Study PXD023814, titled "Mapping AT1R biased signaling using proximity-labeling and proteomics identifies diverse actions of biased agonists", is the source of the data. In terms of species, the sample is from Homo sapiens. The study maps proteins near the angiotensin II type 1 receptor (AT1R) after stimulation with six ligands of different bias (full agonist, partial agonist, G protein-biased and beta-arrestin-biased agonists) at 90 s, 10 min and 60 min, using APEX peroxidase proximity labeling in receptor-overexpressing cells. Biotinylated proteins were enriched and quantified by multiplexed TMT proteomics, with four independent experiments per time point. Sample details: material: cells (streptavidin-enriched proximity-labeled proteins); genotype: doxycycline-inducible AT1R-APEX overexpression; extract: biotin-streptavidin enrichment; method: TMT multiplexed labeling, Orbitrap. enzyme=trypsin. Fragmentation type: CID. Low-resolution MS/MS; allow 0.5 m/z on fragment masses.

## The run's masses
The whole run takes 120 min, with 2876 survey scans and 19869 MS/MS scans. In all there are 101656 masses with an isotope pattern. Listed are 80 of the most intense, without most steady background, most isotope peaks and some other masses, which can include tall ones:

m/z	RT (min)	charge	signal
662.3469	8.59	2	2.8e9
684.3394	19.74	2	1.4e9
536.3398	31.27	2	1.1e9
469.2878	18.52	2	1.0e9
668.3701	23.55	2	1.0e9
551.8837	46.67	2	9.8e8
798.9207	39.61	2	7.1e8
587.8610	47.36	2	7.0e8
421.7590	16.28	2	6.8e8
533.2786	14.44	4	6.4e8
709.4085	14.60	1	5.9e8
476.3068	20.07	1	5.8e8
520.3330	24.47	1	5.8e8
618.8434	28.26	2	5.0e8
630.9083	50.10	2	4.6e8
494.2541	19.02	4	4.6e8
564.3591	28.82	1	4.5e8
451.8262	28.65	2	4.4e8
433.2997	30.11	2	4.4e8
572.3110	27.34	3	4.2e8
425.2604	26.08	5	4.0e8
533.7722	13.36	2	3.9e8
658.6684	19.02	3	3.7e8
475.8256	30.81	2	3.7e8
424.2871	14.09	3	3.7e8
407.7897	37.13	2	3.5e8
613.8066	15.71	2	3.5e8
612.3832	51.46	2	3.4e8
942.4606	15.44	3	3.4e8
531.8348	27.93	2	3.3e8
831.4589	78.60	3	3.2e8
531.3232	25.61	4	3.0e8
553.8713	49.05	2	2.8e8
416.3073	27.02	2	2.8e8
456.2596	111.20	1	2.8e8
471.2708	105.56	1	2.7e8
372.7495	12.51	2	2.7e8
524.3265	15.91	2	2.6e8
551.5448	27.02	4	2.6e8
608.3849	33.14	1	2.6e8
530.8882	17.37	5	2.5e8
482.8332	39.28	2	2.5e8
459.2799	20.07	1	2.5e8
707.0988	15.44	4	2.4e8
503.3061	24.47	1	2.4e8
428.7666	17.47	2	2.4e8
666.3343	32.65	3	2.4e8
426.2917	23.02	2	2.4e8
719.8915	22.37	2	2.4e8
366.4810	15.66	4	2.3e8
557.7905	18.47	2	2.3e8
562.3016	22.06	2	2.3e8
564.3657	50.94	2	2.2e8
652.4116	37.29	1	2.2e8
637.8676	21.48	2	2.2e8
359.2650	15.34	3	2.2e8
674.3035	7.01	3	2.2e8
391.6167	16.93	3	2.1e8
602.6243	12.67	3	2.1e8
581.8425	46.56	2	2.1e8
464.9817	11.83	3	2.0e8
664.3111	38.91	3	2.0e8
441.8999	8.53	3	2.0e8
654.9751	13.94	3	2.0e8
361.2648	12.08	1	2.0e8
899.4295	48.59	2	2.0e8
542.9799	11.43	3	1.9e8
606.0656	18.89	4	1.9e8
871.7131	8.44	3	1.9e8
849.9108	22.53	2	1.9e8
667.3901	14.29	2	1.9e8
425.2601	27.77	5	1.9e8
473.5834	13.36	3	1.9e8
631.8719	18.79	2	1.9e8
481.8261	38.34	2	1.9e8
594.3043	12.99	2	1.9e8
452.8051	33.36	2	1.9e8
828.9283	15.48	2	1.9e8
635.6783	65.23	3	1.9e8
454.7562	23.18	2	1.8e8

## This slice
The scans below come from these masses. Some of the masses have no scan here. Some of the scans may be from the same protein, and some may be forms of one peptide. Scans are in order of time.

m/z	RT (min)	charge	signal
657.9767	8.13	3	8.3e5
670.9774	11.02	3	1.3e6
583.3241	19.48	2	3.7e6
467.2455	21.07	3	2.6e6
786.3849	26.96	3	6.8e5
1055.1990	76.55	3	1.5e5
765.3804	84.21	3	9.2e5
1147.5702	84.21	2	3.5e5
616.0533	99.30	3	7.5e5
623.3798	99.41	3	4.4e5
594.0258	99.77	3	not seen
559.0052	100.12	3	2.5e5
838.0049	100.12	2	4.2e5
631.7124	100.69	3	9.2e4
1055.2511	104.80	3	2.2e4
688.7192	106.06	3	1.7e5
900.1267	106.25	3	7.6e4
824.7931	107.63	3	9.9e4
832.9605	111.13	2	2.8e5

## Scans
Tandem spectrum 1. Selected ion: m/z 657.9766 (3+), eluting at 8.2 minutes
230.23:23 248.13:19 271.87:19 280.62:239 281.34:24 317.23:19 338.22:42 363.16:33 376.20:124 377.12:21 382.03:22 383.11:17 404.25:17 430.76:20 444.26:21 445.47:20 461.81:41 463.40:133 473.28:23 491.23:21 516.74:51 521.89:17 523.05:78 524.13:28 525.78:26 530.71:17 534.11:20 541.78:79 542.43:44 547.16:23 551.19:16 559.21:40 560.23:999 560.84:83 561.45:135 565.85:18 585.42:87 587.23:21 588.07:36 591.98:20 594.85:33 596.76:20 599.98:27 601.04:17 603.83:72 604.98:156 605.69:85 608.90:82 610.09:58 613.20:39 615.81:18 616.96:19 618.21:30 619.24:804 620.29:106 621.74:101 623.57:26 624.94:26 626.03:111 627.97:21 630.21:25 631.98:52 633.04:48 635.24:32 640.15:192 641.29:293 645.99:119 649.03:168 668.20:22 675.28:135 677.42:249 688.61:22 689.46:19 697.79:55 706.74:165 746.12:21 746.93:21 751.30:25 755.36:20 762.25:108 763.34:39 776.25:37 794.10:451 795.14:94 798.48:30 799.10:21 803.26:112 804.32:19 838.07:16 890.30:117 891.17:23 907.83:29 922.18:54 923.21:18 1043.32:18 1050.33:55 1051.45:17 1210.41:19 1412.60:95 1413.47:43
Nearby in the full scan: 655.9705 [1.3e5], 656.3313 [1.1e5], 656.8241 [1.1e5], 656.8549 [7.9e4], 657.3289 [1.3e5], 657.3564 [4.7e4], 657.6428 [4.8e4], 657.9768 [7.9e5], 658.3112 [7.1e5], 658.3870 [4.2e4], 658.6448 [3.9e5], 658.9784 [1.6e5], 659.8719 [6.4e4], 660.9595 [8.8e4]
Peptide call: (+229.16)-SSSQPSSC(+57.02)C(+57.02)SDPSK(+229.16)
Confidence: firm
Protein: Sequestosome-1 (SQSTM1, Q13501)
Annotation:
376.20: y1
463.40: y2
560.23: y3
280.62: y3 2+
675.28: y4
338.22: y4 2+
762.25: y5
541.78: y7 2+
585.42: y8 2+
677.42: y10 2+
491.23: b3
619.24: b4
803.26: b6
890.30: b7
1050.33: b8
525.78: b8 2+
1210.41: b9
605.69: b9 2+
649.03: b10 2+
1412.60: b11
706.74: b11 2+
755.36: b12 2+
516.74: b8-H2O 2+
640.15: b10-H2O 2+
377.12: y1 isotope
620.29: b4 isotope
763.34: y5 isotope
804.32: b6 isotope
891.17: b7 isotope
1051.45: b8 isotope
1413.47: b11 isotope

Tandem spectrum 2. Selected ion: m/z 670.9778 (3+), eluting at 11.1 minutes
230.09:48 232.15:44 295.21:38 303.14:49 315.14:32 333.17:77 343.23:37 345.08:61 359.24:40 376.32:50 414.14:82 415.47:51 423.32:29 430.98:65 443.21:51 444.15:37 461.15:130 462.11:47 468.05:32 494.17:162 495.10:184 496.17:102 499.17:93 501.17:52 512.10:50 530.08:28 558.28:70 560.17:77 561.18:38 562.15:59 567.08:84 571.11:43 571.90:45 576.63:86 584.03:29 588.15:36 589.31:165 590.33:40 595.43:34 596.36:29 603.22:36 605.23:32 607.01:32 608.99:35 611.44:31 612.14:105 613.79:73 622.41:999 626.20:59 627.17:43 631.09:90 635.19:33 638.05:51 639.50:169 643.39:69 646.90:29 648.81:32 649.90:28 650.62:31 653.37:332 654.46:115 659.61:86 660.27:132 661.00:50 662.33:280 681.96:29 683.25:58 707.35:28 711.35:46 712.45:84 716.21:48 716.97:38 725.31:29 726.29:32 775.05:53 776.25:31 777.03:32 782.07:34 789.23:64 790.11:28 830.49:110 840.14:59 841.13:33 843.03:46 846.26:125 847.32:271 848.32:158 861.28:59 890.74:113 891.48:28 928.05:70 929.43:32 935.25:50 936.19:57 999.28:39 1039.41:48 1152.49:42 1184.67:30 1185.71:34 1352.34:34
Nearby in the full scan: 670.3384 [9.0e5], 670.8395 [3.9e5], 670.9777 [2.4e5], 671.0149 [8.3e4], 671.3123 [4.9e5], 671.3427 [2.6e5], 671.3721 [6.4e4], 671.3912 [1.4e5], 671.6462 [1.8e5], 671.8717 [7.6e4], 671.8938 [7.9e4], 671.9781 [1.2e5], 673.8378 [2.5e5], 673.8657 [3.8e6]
Peptide call: (+229.16)-SLQGC(+57.02)C(+57.02)SEAEAQQTGR
Confidence: firm
Protein: Granule associated Rac and RHOG effector protein 1 (GARRE1, O15063)
Annotation:
232.15: y2
333.17: y3
461.15: y4
589.31: y5
660.27: y6
789.23: y7
495.10: y9 2+
558.28: b3
935.25: b6
576.63: b8 2+
612.14: b9 2+
890.74: b14 2+
315.14: y3-H2O
443.21: y4-H2O
567.08: b8-H2O 2+
462.11: y4 isotope
590.33: y5 isotope
790.11: y7 isotope

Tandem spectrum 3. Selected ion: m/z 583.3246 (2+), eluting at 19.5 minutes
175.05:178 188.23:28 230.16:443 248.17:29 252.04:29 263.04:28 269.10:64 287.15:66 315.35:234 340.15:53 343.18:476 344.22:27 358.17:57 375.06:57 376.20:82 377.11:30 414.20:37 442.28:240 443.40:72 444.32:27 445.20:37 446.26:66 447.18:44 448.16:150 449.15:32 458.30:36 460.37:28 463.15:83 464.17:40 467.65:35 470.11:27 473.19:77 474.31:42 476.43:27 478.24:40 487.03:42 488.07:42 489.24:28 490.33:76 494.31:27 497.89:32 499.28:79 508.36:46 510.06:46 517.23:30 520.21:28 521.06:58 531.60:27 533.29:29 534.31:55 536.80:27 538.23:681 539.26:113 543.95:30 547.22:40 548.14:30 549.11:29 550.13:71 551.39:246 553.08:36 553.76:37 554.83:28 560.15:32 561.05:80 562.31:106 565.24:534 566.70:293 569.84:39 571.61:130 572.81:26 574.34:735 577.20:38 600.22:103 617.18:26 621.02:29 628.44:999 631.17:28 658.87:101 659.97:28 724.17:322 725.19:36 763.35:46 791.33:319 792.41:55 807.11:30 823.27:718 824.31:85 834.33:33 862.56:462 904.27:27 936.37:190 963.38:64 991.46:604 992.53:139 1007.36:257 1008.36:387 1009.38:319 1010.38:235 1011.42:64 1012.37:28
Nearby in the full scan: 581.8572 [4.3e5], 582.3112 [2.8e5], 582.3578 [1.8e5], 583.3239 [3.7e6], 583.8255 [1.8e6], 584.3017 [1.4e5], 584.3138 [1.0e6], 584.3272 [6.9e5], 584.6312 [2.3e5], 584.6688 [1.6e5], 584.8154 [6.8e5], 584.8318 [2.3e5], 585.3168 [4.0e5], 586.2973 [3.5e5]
Peptide call: (+229.16)-IVGEYAER
Confidence: firm
Protein: AP-2 complex subunit beta (AP2B1, P63010) (or a close relative)
Annotation:
175.05: y1
375.06: y3
538.23: y4
724.17: y6
823.27: y7
343.18: b1
442.28: b2
499.28: b3
628.44: b4
791.33: b5
862.56: b6
991.46: b7
520.21: y4-H2O
414.20: a2
574.34: precursor-H2O 2+
443.40: b2 isotope
539.26: y4 isotope
725.19: y6 isotope
792.41: b5 isotope
824.31: y7 isotope
992.53: b7 isotope

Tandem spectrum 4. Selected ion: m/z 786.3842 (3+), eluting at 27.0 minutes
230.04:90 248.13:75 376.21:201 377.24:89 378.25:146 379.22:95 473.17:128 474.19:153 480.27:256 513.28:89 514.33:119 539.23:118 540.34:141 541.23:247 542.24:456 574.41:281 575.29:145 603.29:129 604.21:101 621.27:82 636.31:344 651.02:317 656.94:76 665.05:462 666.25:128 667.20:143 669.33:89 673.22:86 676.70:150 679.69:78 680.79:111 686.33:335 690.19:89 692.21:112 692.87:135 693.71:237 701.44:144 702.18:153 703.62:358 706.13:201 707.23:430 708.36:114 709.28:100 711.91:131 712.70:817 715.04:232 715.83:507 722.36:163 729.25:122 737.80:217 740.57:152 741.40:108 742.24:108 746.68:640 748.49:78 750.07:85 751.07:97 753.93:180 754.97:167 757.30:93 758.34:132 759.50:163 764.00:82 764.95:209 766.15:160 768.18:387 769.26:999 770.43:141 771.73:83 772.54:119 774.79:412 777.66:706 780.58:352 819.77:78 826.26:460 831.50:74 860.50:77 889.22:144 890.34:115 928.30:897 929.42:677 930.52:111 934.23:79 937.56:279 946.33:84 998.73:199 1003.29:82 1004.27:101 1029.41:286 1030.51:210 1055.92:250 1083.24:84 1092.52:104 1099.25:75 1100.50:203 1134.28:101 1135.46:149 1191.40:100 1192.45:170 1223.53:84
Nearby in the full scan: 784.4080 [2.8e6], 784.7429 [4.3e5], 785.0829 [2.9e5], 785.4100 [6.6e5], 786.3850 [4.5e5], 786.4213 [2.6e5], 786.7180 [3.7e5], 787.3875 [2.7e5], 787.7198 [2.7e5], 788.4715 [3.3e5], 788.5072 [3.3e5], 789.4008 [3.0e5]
Peptide call: (+229.16)-NSGSGGGLSGMGHTPEVEEAVR
Confidence: firm
Protein: Granule associated Rac and RHOG effector protein 1 (GARRE1, O15063)
Annotation:
474.19: y4
603.29: y5
702.18: y6
928.30: y8
1029.41: y9
1223.53: y11
750.07: y14 2+
946.33: b9
1003.29: b10
1191.40: b12
665.05: b13 2+
715.83: b14 2+
764.00: b15 2+
729.25: b7-NH3
780.58: precursor-H2O 3+
929.42: y8 isotope
1030.51: y9 isotope

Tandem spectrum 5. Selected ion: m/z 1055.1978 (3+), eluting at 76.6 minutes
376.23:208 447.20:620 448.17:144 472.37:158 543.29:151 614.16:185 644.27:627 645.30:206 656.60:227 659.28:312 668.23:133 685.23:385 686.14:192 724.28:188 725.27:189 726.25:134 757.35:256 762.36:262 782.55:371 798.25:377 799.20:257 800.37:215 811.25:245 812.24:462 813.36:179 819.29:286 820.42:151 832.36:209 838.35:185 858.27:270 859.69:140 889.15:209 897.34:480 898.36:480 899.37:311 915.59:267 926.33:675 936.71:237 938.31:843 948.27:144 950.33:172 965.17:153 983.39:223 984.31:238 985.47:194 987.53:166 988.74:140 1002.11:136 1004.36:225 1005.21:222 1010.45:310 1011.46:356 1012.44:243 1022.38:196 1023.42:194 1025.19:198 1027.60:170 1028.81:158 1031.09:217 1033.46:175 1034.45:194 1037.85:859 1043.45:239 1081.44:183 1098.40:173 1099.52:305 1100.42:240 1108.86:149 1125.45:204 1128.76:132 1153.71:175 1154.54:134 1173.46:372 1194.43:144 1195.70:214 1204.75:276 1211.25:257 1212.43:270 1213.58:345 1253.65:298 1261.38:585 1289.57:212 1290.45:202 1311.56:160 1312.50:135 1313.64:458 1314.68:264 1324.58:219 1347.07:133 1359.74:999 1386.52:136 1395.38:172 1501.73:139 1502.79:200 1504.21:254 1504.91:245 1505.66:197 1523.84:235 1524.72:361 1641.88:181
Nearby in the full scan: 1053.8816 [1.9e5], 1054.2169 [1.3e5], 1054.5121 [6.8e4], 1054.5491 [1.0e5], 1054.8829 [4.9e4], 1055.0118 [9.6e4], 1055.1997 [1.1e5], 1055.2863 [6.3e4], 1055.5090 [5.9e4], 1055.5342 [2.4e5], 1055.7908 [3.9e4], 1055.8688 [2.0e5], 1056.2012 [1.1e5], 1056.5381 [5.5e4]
Peptide call: no peptide assigned

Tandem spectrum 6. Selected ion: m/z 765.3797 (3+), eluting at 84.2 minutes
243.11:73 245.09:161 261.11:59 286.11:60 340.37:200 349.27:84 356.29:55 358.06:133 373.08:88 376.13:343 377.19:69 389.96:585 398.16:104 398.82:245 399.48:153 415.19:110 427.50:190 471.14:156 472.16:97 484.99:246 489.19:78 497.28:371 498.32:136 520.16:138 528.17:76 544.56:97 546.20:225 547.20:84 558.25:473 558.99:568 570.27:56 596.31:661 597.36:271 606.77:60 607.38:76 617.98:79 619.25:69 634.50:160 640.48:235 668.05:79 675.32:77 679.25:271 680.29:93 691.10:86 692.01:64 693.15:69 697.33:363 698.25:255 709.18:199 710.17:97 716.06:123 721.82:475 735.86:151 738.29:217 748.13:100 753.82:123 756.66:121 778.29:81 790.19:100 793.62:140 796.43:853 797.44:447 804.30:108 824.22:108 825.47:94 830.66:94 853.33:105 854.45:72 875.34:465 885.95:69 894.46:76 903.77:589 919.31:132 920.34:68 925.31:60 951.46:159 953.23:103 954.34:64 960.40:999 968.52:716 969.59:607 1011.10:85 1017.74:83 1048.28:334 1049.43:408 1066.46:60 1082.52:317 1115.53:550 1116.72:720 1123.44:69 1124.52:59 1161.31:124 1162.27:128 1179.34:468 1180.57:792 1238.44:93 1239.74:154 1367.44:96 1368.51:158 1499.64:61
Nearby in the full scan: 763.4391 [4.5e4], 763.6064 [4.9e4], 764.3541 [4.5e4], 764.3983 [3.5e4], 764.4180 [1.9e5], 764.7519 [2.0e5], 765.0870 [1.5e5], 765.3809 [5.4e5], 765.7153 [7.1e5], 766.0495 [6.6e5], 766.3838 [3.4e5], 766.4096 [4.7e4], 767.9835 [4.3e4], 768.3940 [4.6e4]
Peptide call: (+229.16)-PAVVTVGDFPEEDYGLDEI
Confidence: firm
Protein: Tubulin-folding cofactor B (TBCB, Q99426)
Annotation:
261.11: y2
376.13: y3
489.19: y4
546.20: y5
709.18: y6
824.22: y7
953.23: y8
1179.34: y10
398.16: b2
497.28: b3
596.31: b4
697.33: b5
349.27: b5 2+
796.43: b6
853.33: b7
968.52: b8
1115.53: b9
558.25: b9 2+
606.77: b10 2+
735.86: b12 2+
793.62: b13 2+
875.34: b14 2+
903.77: b15 2+
960.40: b16 2+
1017.74: b17 2+
243.11: y2-H2O
358.06: y3-H2O
471.14: y4-H2O
528.17: y5-H2O
894.46: b15-H2O 2+
1082.52: y9 or b18 2+
377.19: y3 isotope
498.32: b3 isotope
547.20: y5 isotope
597.36: b4 isotope
710.17: y6 isotope
797.44: b6 isotope
854.45: b7 isotope
954.34: y8 isotope

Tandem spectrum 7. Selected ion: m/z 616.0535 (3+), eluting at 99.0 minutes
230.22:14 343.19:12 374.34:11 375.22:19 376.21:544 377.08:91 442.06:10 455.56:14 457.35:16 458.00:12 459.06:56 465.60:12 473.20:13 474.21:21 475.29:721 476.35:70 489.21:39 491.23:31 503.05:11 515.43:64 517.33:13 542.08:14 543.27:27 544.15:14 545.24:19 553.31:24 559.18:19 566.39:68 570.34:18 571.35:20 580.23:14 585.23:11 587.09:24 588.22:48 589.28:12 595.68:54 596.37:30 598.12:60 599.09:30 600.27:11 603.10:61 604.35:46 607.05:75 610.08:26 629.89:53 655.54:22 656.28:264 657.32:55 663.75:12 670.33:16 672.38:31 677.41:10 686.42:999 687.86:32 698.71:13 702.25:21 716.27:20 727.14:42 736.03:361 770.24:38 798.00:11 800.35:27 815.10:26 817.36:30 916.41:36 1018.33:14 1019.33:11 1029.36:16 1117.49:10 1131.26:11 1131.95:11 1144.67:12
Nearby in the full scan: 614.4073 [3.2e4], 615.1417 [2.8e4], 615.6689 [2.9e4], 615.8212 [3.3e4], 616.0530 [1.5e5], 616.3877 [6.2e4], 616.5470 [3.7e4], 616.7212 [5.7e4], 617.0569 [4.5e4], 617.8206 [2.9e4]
Peptide call: (+229.16)-SLLIPYLDNLVK(+229.16)
Confidence: firm
Protein: Importin-5 (IPO5, O00410)
Annotation:
376.21: y1
475.29: y2
588.22: y3
702.25: y4
817.36: y5
595.68: y8 2+
543.27: b3
656.28: b4
916.41: b6
629.89: b9 2+
686.42: b10 2+
736.03: b11 2+
800.35: y5-NH3
610.08: precursor-H2O 3+
377.08: y1 isotope
476.35: y2 isotope
589.28: y3 isotope
657.32: b4 isotope

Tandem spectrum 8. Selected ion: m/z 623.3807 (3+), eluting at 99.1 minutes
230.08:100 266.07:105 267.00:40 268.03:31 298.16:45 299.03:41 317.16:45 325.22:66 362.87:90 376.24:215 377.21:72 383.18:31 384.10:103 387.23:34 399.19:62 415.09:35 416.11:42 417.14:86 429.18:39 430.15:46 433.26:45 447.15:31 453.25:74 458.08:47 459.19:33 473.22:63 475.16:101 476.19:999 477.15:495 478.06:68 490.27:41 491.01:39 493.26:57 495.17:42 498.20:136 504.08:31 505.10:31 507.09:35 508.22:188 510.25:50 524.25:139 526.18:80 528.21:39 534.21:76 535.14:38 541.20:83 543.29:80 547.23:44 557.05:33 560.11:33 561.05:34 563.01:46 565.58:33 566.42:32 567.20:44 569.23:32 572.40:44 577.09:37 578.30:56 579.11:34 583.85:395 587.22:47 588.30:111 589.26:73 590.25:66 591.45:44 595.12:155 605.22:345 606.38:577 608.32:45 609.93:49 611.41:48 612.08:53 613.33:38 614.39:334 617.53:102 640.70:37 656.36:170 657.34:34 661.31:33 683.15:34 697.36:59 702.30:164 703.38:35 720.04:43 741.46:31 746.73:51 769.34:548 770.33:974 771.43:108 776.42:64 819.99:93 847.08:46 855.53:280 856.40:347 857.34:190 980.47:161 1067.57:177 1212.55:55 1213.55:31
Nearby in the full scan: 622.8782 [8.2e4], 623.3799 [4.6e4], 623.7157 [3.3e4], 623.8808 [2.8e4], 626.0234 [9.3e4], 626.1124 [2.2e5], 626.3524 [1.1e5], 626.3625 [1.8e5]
Against scan 7, the neutral mass is about 21.98 Da heavier. Recurring here: that scan's b3, b4, y1, y2, y3 and y4.
Peptide call: (+229.16)-SLLIPYLDNLVK(+229.16) with a sodium ion in place of a proton (+21.982 Da); the site is not settled
Confidence: good
Protein: Importin-5 (IPO5, O00410)
Annotation:
376.24: y1
475.16: y2
588.30: y3
702.30: y4
1212.55: y8
720.04: y10 2+
776.42: y11 2+
317.16: b1
430.15: b2
543.29: b3
656.36: b4
583.85: b8 2+
617.53: precursor-H2O 3+
377.21: y1 isotope
657.34: b4 isotope
703.38: y4 isotope
1213.55: y8 isotope

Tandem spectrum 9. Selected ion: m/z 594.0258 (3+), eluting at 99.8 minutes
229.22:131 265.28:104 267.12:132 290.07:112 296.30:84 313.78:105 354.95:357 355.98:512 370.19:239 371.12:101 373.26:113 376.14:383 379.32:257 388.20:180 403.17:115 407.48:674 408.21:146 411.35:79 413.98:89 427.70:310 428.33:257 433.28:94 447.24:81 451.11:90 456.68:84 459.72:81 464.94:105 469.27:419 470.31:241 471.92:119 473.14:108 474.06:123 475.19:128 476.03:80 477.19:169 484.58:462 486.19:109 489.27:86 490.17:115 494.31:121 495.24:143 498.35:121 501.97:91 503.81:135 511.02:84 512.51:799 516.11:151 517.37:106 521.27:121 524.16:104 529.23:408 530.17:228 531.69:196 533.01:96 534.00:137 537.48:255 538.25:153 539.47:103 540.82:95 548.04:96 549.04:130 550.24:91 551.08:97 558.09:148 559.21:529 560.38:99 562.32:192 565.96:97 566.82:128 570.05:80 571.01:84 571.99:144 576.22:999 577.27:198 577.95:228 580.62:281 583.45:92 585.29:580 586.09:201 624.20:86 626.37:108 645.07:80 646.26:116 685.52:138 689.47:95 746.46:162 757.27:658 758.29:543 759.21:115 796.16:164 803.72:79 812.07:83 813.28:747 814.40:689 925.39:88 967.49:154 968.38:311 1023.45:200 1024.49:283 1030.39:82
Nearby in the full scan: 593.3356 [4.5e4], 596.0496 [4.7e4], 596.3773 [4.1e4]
Peptide call: (+229.16)-LSVPMPLPTVLLDR
Confidence: firm
Protein: DmX-like protein 2 (DMXL2, Q8TDJ6)
Annotation:
290.07: y2
403.17: y3
516.11: y4
813.28: y7
407.48: y7 2+
1023.45: y9
512.51: y9 2+
577.95: y10 2+
529.23: b3
757.27: b5
967.49: b7
484.58: b7 2+
583.45: b9 2+
689.47: b11 2+
803.72: b13 2+
626.37: b4 or y11 2+

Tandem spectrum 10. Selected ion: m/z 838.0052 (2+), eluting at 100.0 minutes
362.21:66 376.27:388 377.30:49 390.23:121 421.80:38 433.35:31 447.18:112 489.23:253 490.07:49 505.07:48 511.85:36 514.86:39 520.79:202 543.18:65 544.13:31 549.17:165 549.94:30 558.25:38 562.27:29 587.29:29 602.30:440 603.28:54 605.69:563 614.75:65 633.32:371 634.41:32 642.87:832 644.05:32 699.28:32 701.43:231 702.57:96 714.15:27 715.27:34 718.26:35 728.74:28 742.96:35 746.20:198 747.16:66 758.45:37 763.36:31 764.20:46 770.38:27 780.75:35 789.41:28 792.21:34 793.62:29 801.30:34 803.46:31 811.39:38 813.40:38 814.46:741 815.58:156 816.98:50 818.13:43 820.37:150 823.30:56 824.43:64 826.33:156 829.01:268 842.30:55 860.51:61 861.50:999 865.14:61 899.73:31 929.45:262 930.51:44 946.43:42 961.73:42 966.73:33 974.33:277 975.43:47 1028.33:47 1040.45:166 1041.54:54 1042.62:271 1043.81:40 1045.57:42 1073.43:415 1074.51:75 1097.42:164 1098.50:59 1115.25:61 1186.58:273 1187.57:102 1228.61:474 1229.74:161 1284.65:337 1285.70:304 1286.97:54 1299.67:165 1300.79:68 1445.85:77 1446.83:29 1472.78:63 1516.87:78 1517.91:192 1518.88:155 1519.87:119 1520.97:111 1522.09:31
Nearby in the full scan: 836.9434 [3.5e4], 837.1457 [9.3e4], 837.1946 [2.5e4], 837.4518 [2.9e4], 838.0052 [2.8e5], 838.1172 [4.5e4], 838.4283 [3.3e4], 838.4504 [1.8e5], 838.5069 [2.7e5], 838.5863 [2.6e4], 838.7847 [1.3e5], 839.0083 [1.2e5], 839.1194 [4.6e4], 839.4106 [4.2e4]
Peptide call: (+229.16)-C(+57.02)GWLDLVLLK(+229.16)
Confidence: firm
Protein: Adenylosuccinate synthetase isozyme 2 (ADSS2, P30520)
Annotation:
376.27: y1
489.23: y2
602.30: y3
701.43: y4
814.46: y5
929.45: y6
1042.62: y7
1228.61: y8
614.75: y8 2+
1285.70: y9
390.23: b1
447.18: b2
633.32: b3
746.20: b4
861.50: b5
974.33: b6
1073.43: b7
1186.58: b8
1299.67: b9
718.26: a4
946.43: a6
829.01: precursor-H2O 2+
377.30: y1 isotope
490.07: y2 isotope
603.28: y3 isotope
634.41: b3 isotope
702.57: y4 isotope
747.16: b4 isotope
815.58: y5 isotope
930.51: y6 isotope
975.43: b6 isotope
1043.81: y7 isotope
1074.51: b7 isotope
1187.57: b8 isotope
1229.74: y8 isotope
1300.79: b9 isotope

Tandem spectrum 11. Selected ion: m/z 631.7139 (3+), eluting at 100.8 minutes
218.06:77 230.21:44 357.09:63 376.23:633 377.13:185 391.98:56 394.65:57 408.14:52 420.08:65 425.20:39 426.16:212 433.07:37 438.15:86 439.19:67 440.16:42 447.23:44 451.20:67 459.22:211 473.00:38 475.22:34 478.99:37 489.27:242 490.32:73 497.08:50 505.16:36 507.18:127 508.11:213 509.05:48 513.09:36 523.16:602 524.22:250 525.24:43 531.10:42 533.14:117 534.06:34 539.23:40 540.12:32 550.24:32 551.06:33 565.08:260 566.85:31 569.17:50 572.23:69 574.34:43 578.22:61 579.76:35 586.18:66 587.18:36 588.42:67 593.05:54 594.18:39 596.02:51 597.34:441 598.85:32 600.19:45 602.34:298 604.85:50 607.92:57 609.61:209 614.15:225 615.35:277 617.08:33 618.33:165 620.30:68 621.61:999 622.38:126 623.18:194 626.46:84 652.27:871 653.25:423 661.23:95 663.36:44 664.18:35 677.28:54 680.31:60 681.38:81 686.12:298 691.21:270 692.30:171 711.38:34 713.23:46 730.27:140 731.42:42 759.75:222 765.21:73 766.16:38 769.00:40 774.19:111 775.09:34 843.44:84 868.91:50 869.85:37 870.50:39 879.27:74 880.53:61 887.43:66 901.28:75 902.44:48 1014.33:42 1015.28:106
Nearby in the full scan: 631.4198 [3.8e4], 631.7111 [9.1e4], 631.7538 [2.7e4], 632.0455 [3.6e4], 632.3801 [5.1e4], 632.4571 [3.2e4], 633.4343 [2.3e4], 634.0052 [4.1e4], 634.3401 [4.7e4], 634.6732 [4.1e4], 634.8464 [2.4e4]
Peptide call: (+229.16)-SNFLPLLNIEFK(+229.16)
Confidence: firm
Protein: DENN domain-containing protein 4C (DENND4C, Q5VZ89)
Annotation:
376.23: y1
523.16: y2
652.27: y3
602.34: y8 2+
578.22: b3
691.21: b4
508.11: b7 2+
565.08: b8 2+
621.61: b9 2+
686.12: b10 2+
759.75: b11 2+
550.24: a3
377.13: y1 isotope
524.22: y2 isotope
653.25: y3 isotope

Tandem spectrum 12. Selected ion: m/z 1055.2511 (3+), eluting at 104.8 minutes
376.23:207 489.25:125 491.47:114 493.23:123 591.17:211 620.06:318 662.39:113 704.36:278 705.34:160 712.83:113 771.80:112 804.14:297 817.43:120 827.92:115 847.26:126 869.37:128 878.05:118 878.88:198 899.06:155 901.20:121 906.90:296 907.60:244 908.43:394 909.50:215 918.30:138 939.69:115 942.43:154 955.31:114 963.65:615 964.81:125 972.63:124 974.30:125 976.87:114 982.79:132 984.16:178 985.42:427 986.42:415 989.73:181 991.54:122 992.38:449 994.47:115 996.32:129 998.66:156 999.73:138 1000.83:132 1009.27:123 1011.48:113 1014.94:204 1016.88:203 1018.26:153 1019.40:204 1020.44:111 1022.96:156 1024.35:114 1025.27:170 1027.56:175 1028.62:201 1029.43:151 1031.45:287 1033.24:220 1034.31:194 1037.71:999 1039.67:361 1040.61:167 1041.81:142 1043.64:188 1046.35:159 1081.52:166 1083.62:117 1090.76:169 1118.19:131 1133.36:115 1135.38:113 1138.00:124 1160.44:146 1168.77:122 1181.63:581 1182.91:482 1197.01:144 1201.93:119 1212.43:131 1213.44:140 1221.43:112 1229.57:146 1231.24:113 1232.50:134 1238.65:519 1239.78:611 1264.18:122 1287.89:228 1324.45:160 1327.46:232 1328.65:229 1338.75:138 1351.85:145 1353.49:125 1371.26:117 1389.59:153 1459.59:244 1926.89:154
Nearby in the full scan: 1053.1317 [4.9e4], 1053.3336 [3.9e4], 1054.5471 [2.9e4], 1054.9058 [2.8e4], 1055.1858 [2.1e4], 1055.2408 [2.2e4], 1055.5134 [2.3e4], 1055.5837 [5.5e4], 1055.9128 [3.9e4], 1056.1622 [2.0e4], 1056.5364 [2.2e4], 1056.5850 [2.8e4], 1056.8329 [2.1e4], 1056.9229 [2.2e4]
Peptide call: (+229.16)-IVGYFVSGC(+57.02)DPSIMGIGPVPAISGALK(+229.16)
Confidence: firm
Protein: 3-ketoacyl-CoA thiolase, mitochondrial (ACAA2, P42765)
Annotation:
376.23: y1
489.25: y2
704.36: y5
817.43: y6
985.42: y8
493.23: y8 2+
1181.63: y10
1238.65: y11
620.06: y11 2+
1351.85: y12
662.39: b4
908.43: b6
1212.43: b9
1327.46: b10
878.88: b14 2+
906.90: b15 2+
963.65: b16 2+
992.38: b17 2+
869.37: b14-H2O 2+
1031.45: b18-H2O 2+
705.34: y5 isotope
909.50: b6 isotope
1328.65: b10 isotope

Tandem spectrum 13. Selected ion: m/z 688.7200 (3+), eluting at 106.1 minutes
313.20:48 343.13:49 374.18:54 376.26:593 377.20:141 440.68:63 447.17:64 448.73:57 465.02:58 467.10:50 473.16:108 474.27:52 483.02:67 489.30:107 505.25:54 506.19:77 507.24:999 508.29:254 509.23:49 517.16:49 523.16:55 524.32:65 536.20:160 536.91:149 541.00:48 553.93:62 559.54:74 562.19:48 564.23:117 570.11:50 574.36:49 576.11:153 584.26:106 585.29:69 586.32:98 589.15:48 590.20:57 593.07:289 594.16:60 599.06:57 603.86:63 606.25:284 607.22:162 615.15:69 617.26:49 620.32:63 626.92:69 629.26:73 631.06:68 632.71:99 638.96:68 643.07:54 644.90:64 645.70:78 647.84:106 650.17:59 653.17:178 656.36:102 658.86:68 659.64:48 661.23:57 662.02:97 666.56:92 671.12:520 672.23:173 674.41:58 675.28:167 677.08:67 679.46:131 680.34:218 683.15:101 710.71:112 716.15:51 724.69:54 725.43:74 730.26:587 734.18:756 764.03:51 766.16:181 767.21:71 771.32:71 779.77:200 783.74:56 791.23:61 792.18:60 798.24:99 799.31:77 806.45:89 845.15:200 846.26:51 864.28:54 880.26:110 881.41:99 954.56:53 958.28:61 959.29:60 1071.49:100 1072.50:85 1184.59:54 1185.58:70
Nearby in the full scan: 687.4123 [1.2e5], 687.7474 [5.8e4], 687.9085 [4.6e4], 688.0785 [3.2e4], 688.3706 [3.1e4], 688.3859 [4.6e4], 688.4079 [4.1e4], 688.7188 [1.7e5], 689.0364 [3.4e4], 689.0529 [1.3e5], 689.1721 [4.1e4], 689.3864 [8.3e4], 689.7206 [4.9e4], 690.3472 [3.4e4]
Peptide call: (+229.16)-IQIVC(+57.02)DILNC(+57.02)VMK(+229.16)
Confidence: firm
Protein: Centrosomal protein of 44 kDa (CEP44, Q9C0F1)
Annotation:
376.26: y1
507.24: y2
606.25: y3
766.16: y4
880.26: y5
343.13: b1
584.26: b3
958.28: b6
1071.49: b7
536.20: b7 2+
1184.59: b8
593.07: b8 2+
730.26: b10 2+
779.77: b11 2+
845.15: b12 2+
377.20: y1 isotope
508.29: y2 isotope
767.21: y4 isotope
1072.50: b7 isotope

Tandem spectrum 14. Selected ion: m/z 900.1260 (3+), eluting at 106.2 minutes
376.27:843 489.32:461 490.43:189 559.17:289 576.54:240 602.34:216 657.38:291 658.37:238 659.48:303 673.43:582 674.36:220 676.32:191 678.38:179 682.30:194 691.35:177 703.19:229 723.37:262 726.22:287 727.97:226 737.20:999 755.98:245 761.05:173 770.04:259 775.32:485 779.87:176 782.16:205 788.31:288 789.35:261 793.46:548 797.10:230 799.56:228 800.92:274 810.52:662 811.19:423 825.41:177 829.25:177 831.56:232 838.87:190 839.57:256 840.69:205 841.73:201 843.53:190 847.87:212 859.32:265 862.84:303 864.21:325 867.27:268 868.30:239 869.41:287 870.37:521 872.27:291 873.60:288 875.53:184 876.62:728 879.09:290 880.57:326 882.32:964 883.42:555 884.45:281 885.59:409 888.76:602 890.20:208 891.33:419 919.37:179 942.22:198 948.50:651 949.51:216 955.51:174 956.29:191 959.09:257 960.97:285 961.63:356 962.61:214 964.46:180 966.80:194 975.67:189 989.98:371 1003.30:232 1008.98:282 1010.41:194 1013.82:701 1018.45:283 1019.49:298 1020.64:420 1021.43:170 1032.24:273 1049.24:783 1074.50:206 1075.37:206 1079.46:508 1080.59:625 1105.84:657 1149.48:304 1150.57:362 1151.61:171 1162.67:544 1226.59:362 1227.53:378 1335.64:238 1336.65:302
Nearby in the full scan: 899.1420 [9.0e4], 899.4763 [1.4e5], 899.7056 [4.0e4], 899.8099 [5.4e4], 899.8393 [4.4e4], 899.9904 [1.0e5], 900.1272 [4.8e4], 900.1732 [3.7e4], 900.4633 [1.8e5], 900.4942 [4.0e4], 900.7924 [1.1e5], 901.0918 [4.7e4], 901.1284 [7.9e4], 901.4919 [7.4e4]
Peptide call: (+229.16)-GPEYLTQMWHFMC(+57.02)DALIK(+229.16)
Confidence: firm
Protein: Importin-5 (IPO5, O00410)
Annotation:
376.27: y1
489.32: y2
602.34: y3
673.43: y4
948.50: y6
1079.46: y7
1226.59: y8
682.30: y9 2+
775.32: y10 2+
955.51: y13 2+
676.32: b4
1018.45: b7
1149.48: b8
1335.64: b9
737.20: b10 2+
810.52: b11 2+
1013.82: b14 2+
1049.24: b15 2+
1105.84: b16 2+
659.48: b9-H2O 2+
727.97: b10-H2O 2+
490.43: y2 isotope
674.36: y4 isotope
949.51: y6 isotope

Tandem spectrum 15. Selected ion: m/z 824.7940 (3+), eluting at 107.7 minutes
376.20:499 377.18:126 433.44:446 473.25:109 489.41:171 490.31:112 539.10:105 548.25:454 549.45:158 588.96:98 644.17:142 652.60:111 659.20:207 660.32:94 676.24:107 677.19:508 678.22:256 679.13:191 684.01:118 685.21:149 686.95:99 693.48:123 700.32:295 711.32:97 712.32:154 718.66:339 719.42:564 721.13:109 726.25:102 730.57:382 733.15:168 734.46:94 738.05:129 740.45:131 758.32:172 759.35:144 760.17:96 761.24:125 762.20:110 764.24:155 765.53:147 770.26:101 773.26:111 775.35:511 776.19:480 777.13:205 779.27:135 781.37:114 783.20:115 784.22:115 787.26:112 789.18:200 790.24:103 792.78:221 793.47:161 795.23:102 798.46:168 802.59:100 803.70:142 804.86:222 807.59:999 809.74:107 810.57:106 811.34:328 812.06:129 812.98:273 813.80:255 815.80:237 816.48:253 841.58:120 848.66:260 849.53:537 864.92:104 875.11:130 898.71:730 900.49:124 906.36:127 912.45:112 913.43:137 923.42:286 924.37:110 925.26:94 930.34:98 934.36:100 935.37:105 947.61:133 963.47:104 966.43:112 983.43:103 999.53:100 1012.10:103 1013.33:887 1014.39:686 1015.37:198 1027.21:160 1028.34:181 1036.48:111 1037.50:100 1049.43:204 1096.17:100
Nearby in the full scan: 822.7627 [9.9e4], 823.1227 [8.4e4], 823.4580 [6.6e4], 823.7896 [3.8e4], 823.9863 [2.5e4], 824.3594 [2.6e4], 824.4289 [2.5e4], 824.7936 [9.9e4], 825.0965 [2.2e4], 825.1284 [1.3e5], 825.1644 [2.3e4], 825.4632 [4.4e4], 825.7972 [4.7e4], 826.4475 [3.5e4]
Peptide call: (+229.16)-YFSC(+57.02)LIPLNVLFVEDGK(+229.16)
Confidence: firm
Protein: AP-2 complex subunit beta (AP2B1, P63010)
Annotation:
376.20: y1
433.44: y2
548.25: y3
677.19: y4
1036.48: y7
730.57: y11 2+
787.26: b4
900.49: b5
1013.33: b6
718.66: b10 2+
775.35: b11 2+
898.71: b13 2+
923.42: y6 or y14 2+
377.18: y1 isotope
678.22: y4 isotope
1014.39: b6 isotope

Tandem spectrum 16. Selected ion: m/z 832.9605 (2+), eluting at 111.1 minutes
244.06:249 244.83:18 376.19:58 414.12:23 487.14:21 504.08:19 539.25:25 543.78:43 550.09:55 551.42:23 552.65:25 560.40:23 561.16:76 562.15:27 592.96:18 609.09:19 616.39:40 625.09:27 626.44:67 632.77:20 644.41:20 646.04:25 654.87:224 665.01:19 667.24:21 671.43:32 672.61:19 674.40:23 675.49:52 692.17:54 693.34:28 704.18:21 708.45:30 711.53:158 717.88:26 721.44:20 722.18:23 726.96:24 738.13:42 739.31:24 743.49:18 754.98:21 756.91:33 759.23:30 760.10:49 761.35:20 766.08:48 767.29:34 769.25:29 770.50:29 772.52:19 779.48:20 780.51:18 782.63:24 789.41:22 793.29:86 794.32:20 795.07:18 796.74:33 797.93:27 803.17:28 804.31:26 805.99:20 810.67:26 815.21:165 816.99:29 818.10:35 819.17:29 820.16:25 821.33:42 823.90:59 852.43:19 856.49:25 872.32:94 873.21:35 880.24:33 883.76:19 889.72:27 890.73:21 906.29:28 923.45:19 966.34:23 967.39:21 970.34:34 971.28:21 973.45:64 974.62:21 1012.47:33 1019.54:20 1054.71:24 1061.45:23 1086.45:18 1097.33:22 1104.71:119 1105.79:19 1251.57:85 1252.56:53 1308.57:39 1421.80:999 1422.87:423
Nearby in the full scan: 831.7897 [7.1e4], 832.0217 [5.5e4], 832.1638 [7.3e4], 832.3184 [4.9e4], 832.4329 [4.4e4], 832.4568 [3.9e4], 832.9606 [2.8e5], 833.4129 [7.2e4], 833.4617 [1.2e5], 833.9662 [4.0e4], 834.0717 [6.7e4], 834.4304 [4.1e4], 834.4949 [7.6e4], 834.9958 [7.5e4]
Peptide call: (+229.16)-DLSTLLTMFGLPQ
Confidence: firm
Protein: Peroxisomal targeting signal 1 receptor (PEX5, P50542)
Annotation:
244.06: y2
414.12: y4
561.16: y5
692.17: y6
793.29: y7
906.29: y8
1019.54: y9
872.32: b6
973.45: b7
1104.71: b8
1251.57: b9
1308.57: b10
1421.80: b11
823.90: precursor-H2O 2+
562.15: y5 isotope
693.34: y6 isotope
794.32: y7 isotope
873.21: b6 isotope
974.62: b7 isotope
1105.79: b8 isotope
1252.56: b9 isotope
1422.87: b11 isotope

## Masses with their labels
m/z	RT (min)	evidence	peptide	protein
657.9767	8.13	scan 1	(+229.16)-SSSQPSSC(+57.02)C(+57.02)SDPSK(+229.16)	SQSTM1
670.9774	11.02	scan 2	(+229.16)-SLQGC(+57.02)C(+57.02)SEAEAQQTGR	GARRE1
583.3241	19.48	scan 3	(+229.16)-IVGEYAER	AP2B1 (or a close relative)
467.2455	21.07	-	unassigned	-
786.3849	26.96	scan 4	(+229.16)-NSGSGGGLSGMGHTPEVEEAVR	GARRE1
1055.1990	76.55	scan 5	unassigned	-
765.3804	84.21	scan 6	(+229.16)-PAVVTVGDFPEEDYGLDEI	TBCB
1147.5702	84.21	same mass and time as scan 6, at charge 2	(+229.16)-PAVVTVGDFPEEDYGLDEI	TBCB
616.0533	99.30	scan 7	(+229.16)-SLLIPYLDNLVK(+229.16)	IPO5
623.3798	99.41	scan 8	(+229.16)-SLLIPYLDNLVK(+229.16) with a sodium ion in place of a proton (+21.982 Da) (unlocalised)	IPO5
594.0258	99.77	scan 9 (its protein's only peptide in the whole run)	(+229.16)-LSVPMPLPTVLLDR	DMXL2 (rests on one peptide)
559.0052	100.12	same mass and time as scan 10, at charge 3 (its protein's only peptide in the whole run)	(+229.16)-C(+57.02)GWLDLVLLK(+229.16)	ADSS2 (rests on one peptide)
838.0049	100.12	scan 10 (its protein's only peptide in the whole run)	(+229.16)-C(+57.02)GWLDLVLLK(+229.16)	ADSS2 (rests on one peptide)
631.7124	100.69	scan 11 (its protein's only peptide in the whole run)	(+229.16)-SNFLPLLNIEFK(+229.16)	DENND4C (rests on one peptide)
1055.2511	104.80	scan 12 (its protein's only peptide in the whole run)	(+229.16)-IVGYFVSGC(+57.02)DPSIMGIGPVPAISGALK(+229.16)	ACAA2 (rests on one peptide)
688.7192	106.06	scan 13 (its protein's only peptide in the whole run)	(+229.16)-IQIVC(+57.02)DILNC(+57.02)VMK(+229.16)	CEP44 (rests on one peptide)
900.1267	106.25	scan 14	(+229.16)-GPEYLTQMWHFMC(+57.02)DALIK(+229.16)	IPO5
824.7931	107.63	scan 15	(+229.16)-YFSC(+57.02)LIPLNVLFVEDGK(+229.16)	AP2B1
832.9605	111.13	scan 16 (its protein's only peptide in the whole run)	(+229.16)-DLSTLLTMFGLPQ	PEX5 (rests on one peptide)

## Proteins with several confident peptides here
- Scans 2 and 4: 2 peptides of Granule associated Rac and RHOG effector protein 1 (GARRE1, O15063). These scans cover residues 207-228 and 312-327 of its 1070 residues.
- Scans 3 and 15: 2 peptides of AP-2 complex subunit beta (AP2B1, P63010). These scans cover residues 451-458 and 815-831 of its 937 residues. 1 of the peptides could also come from a close relative.
- Scans 7, 8 and 14: 2 peptides of Importin-5 (IPO5, O00410). These scans cover residues 476-487 and 738-755 of its 1097 residues.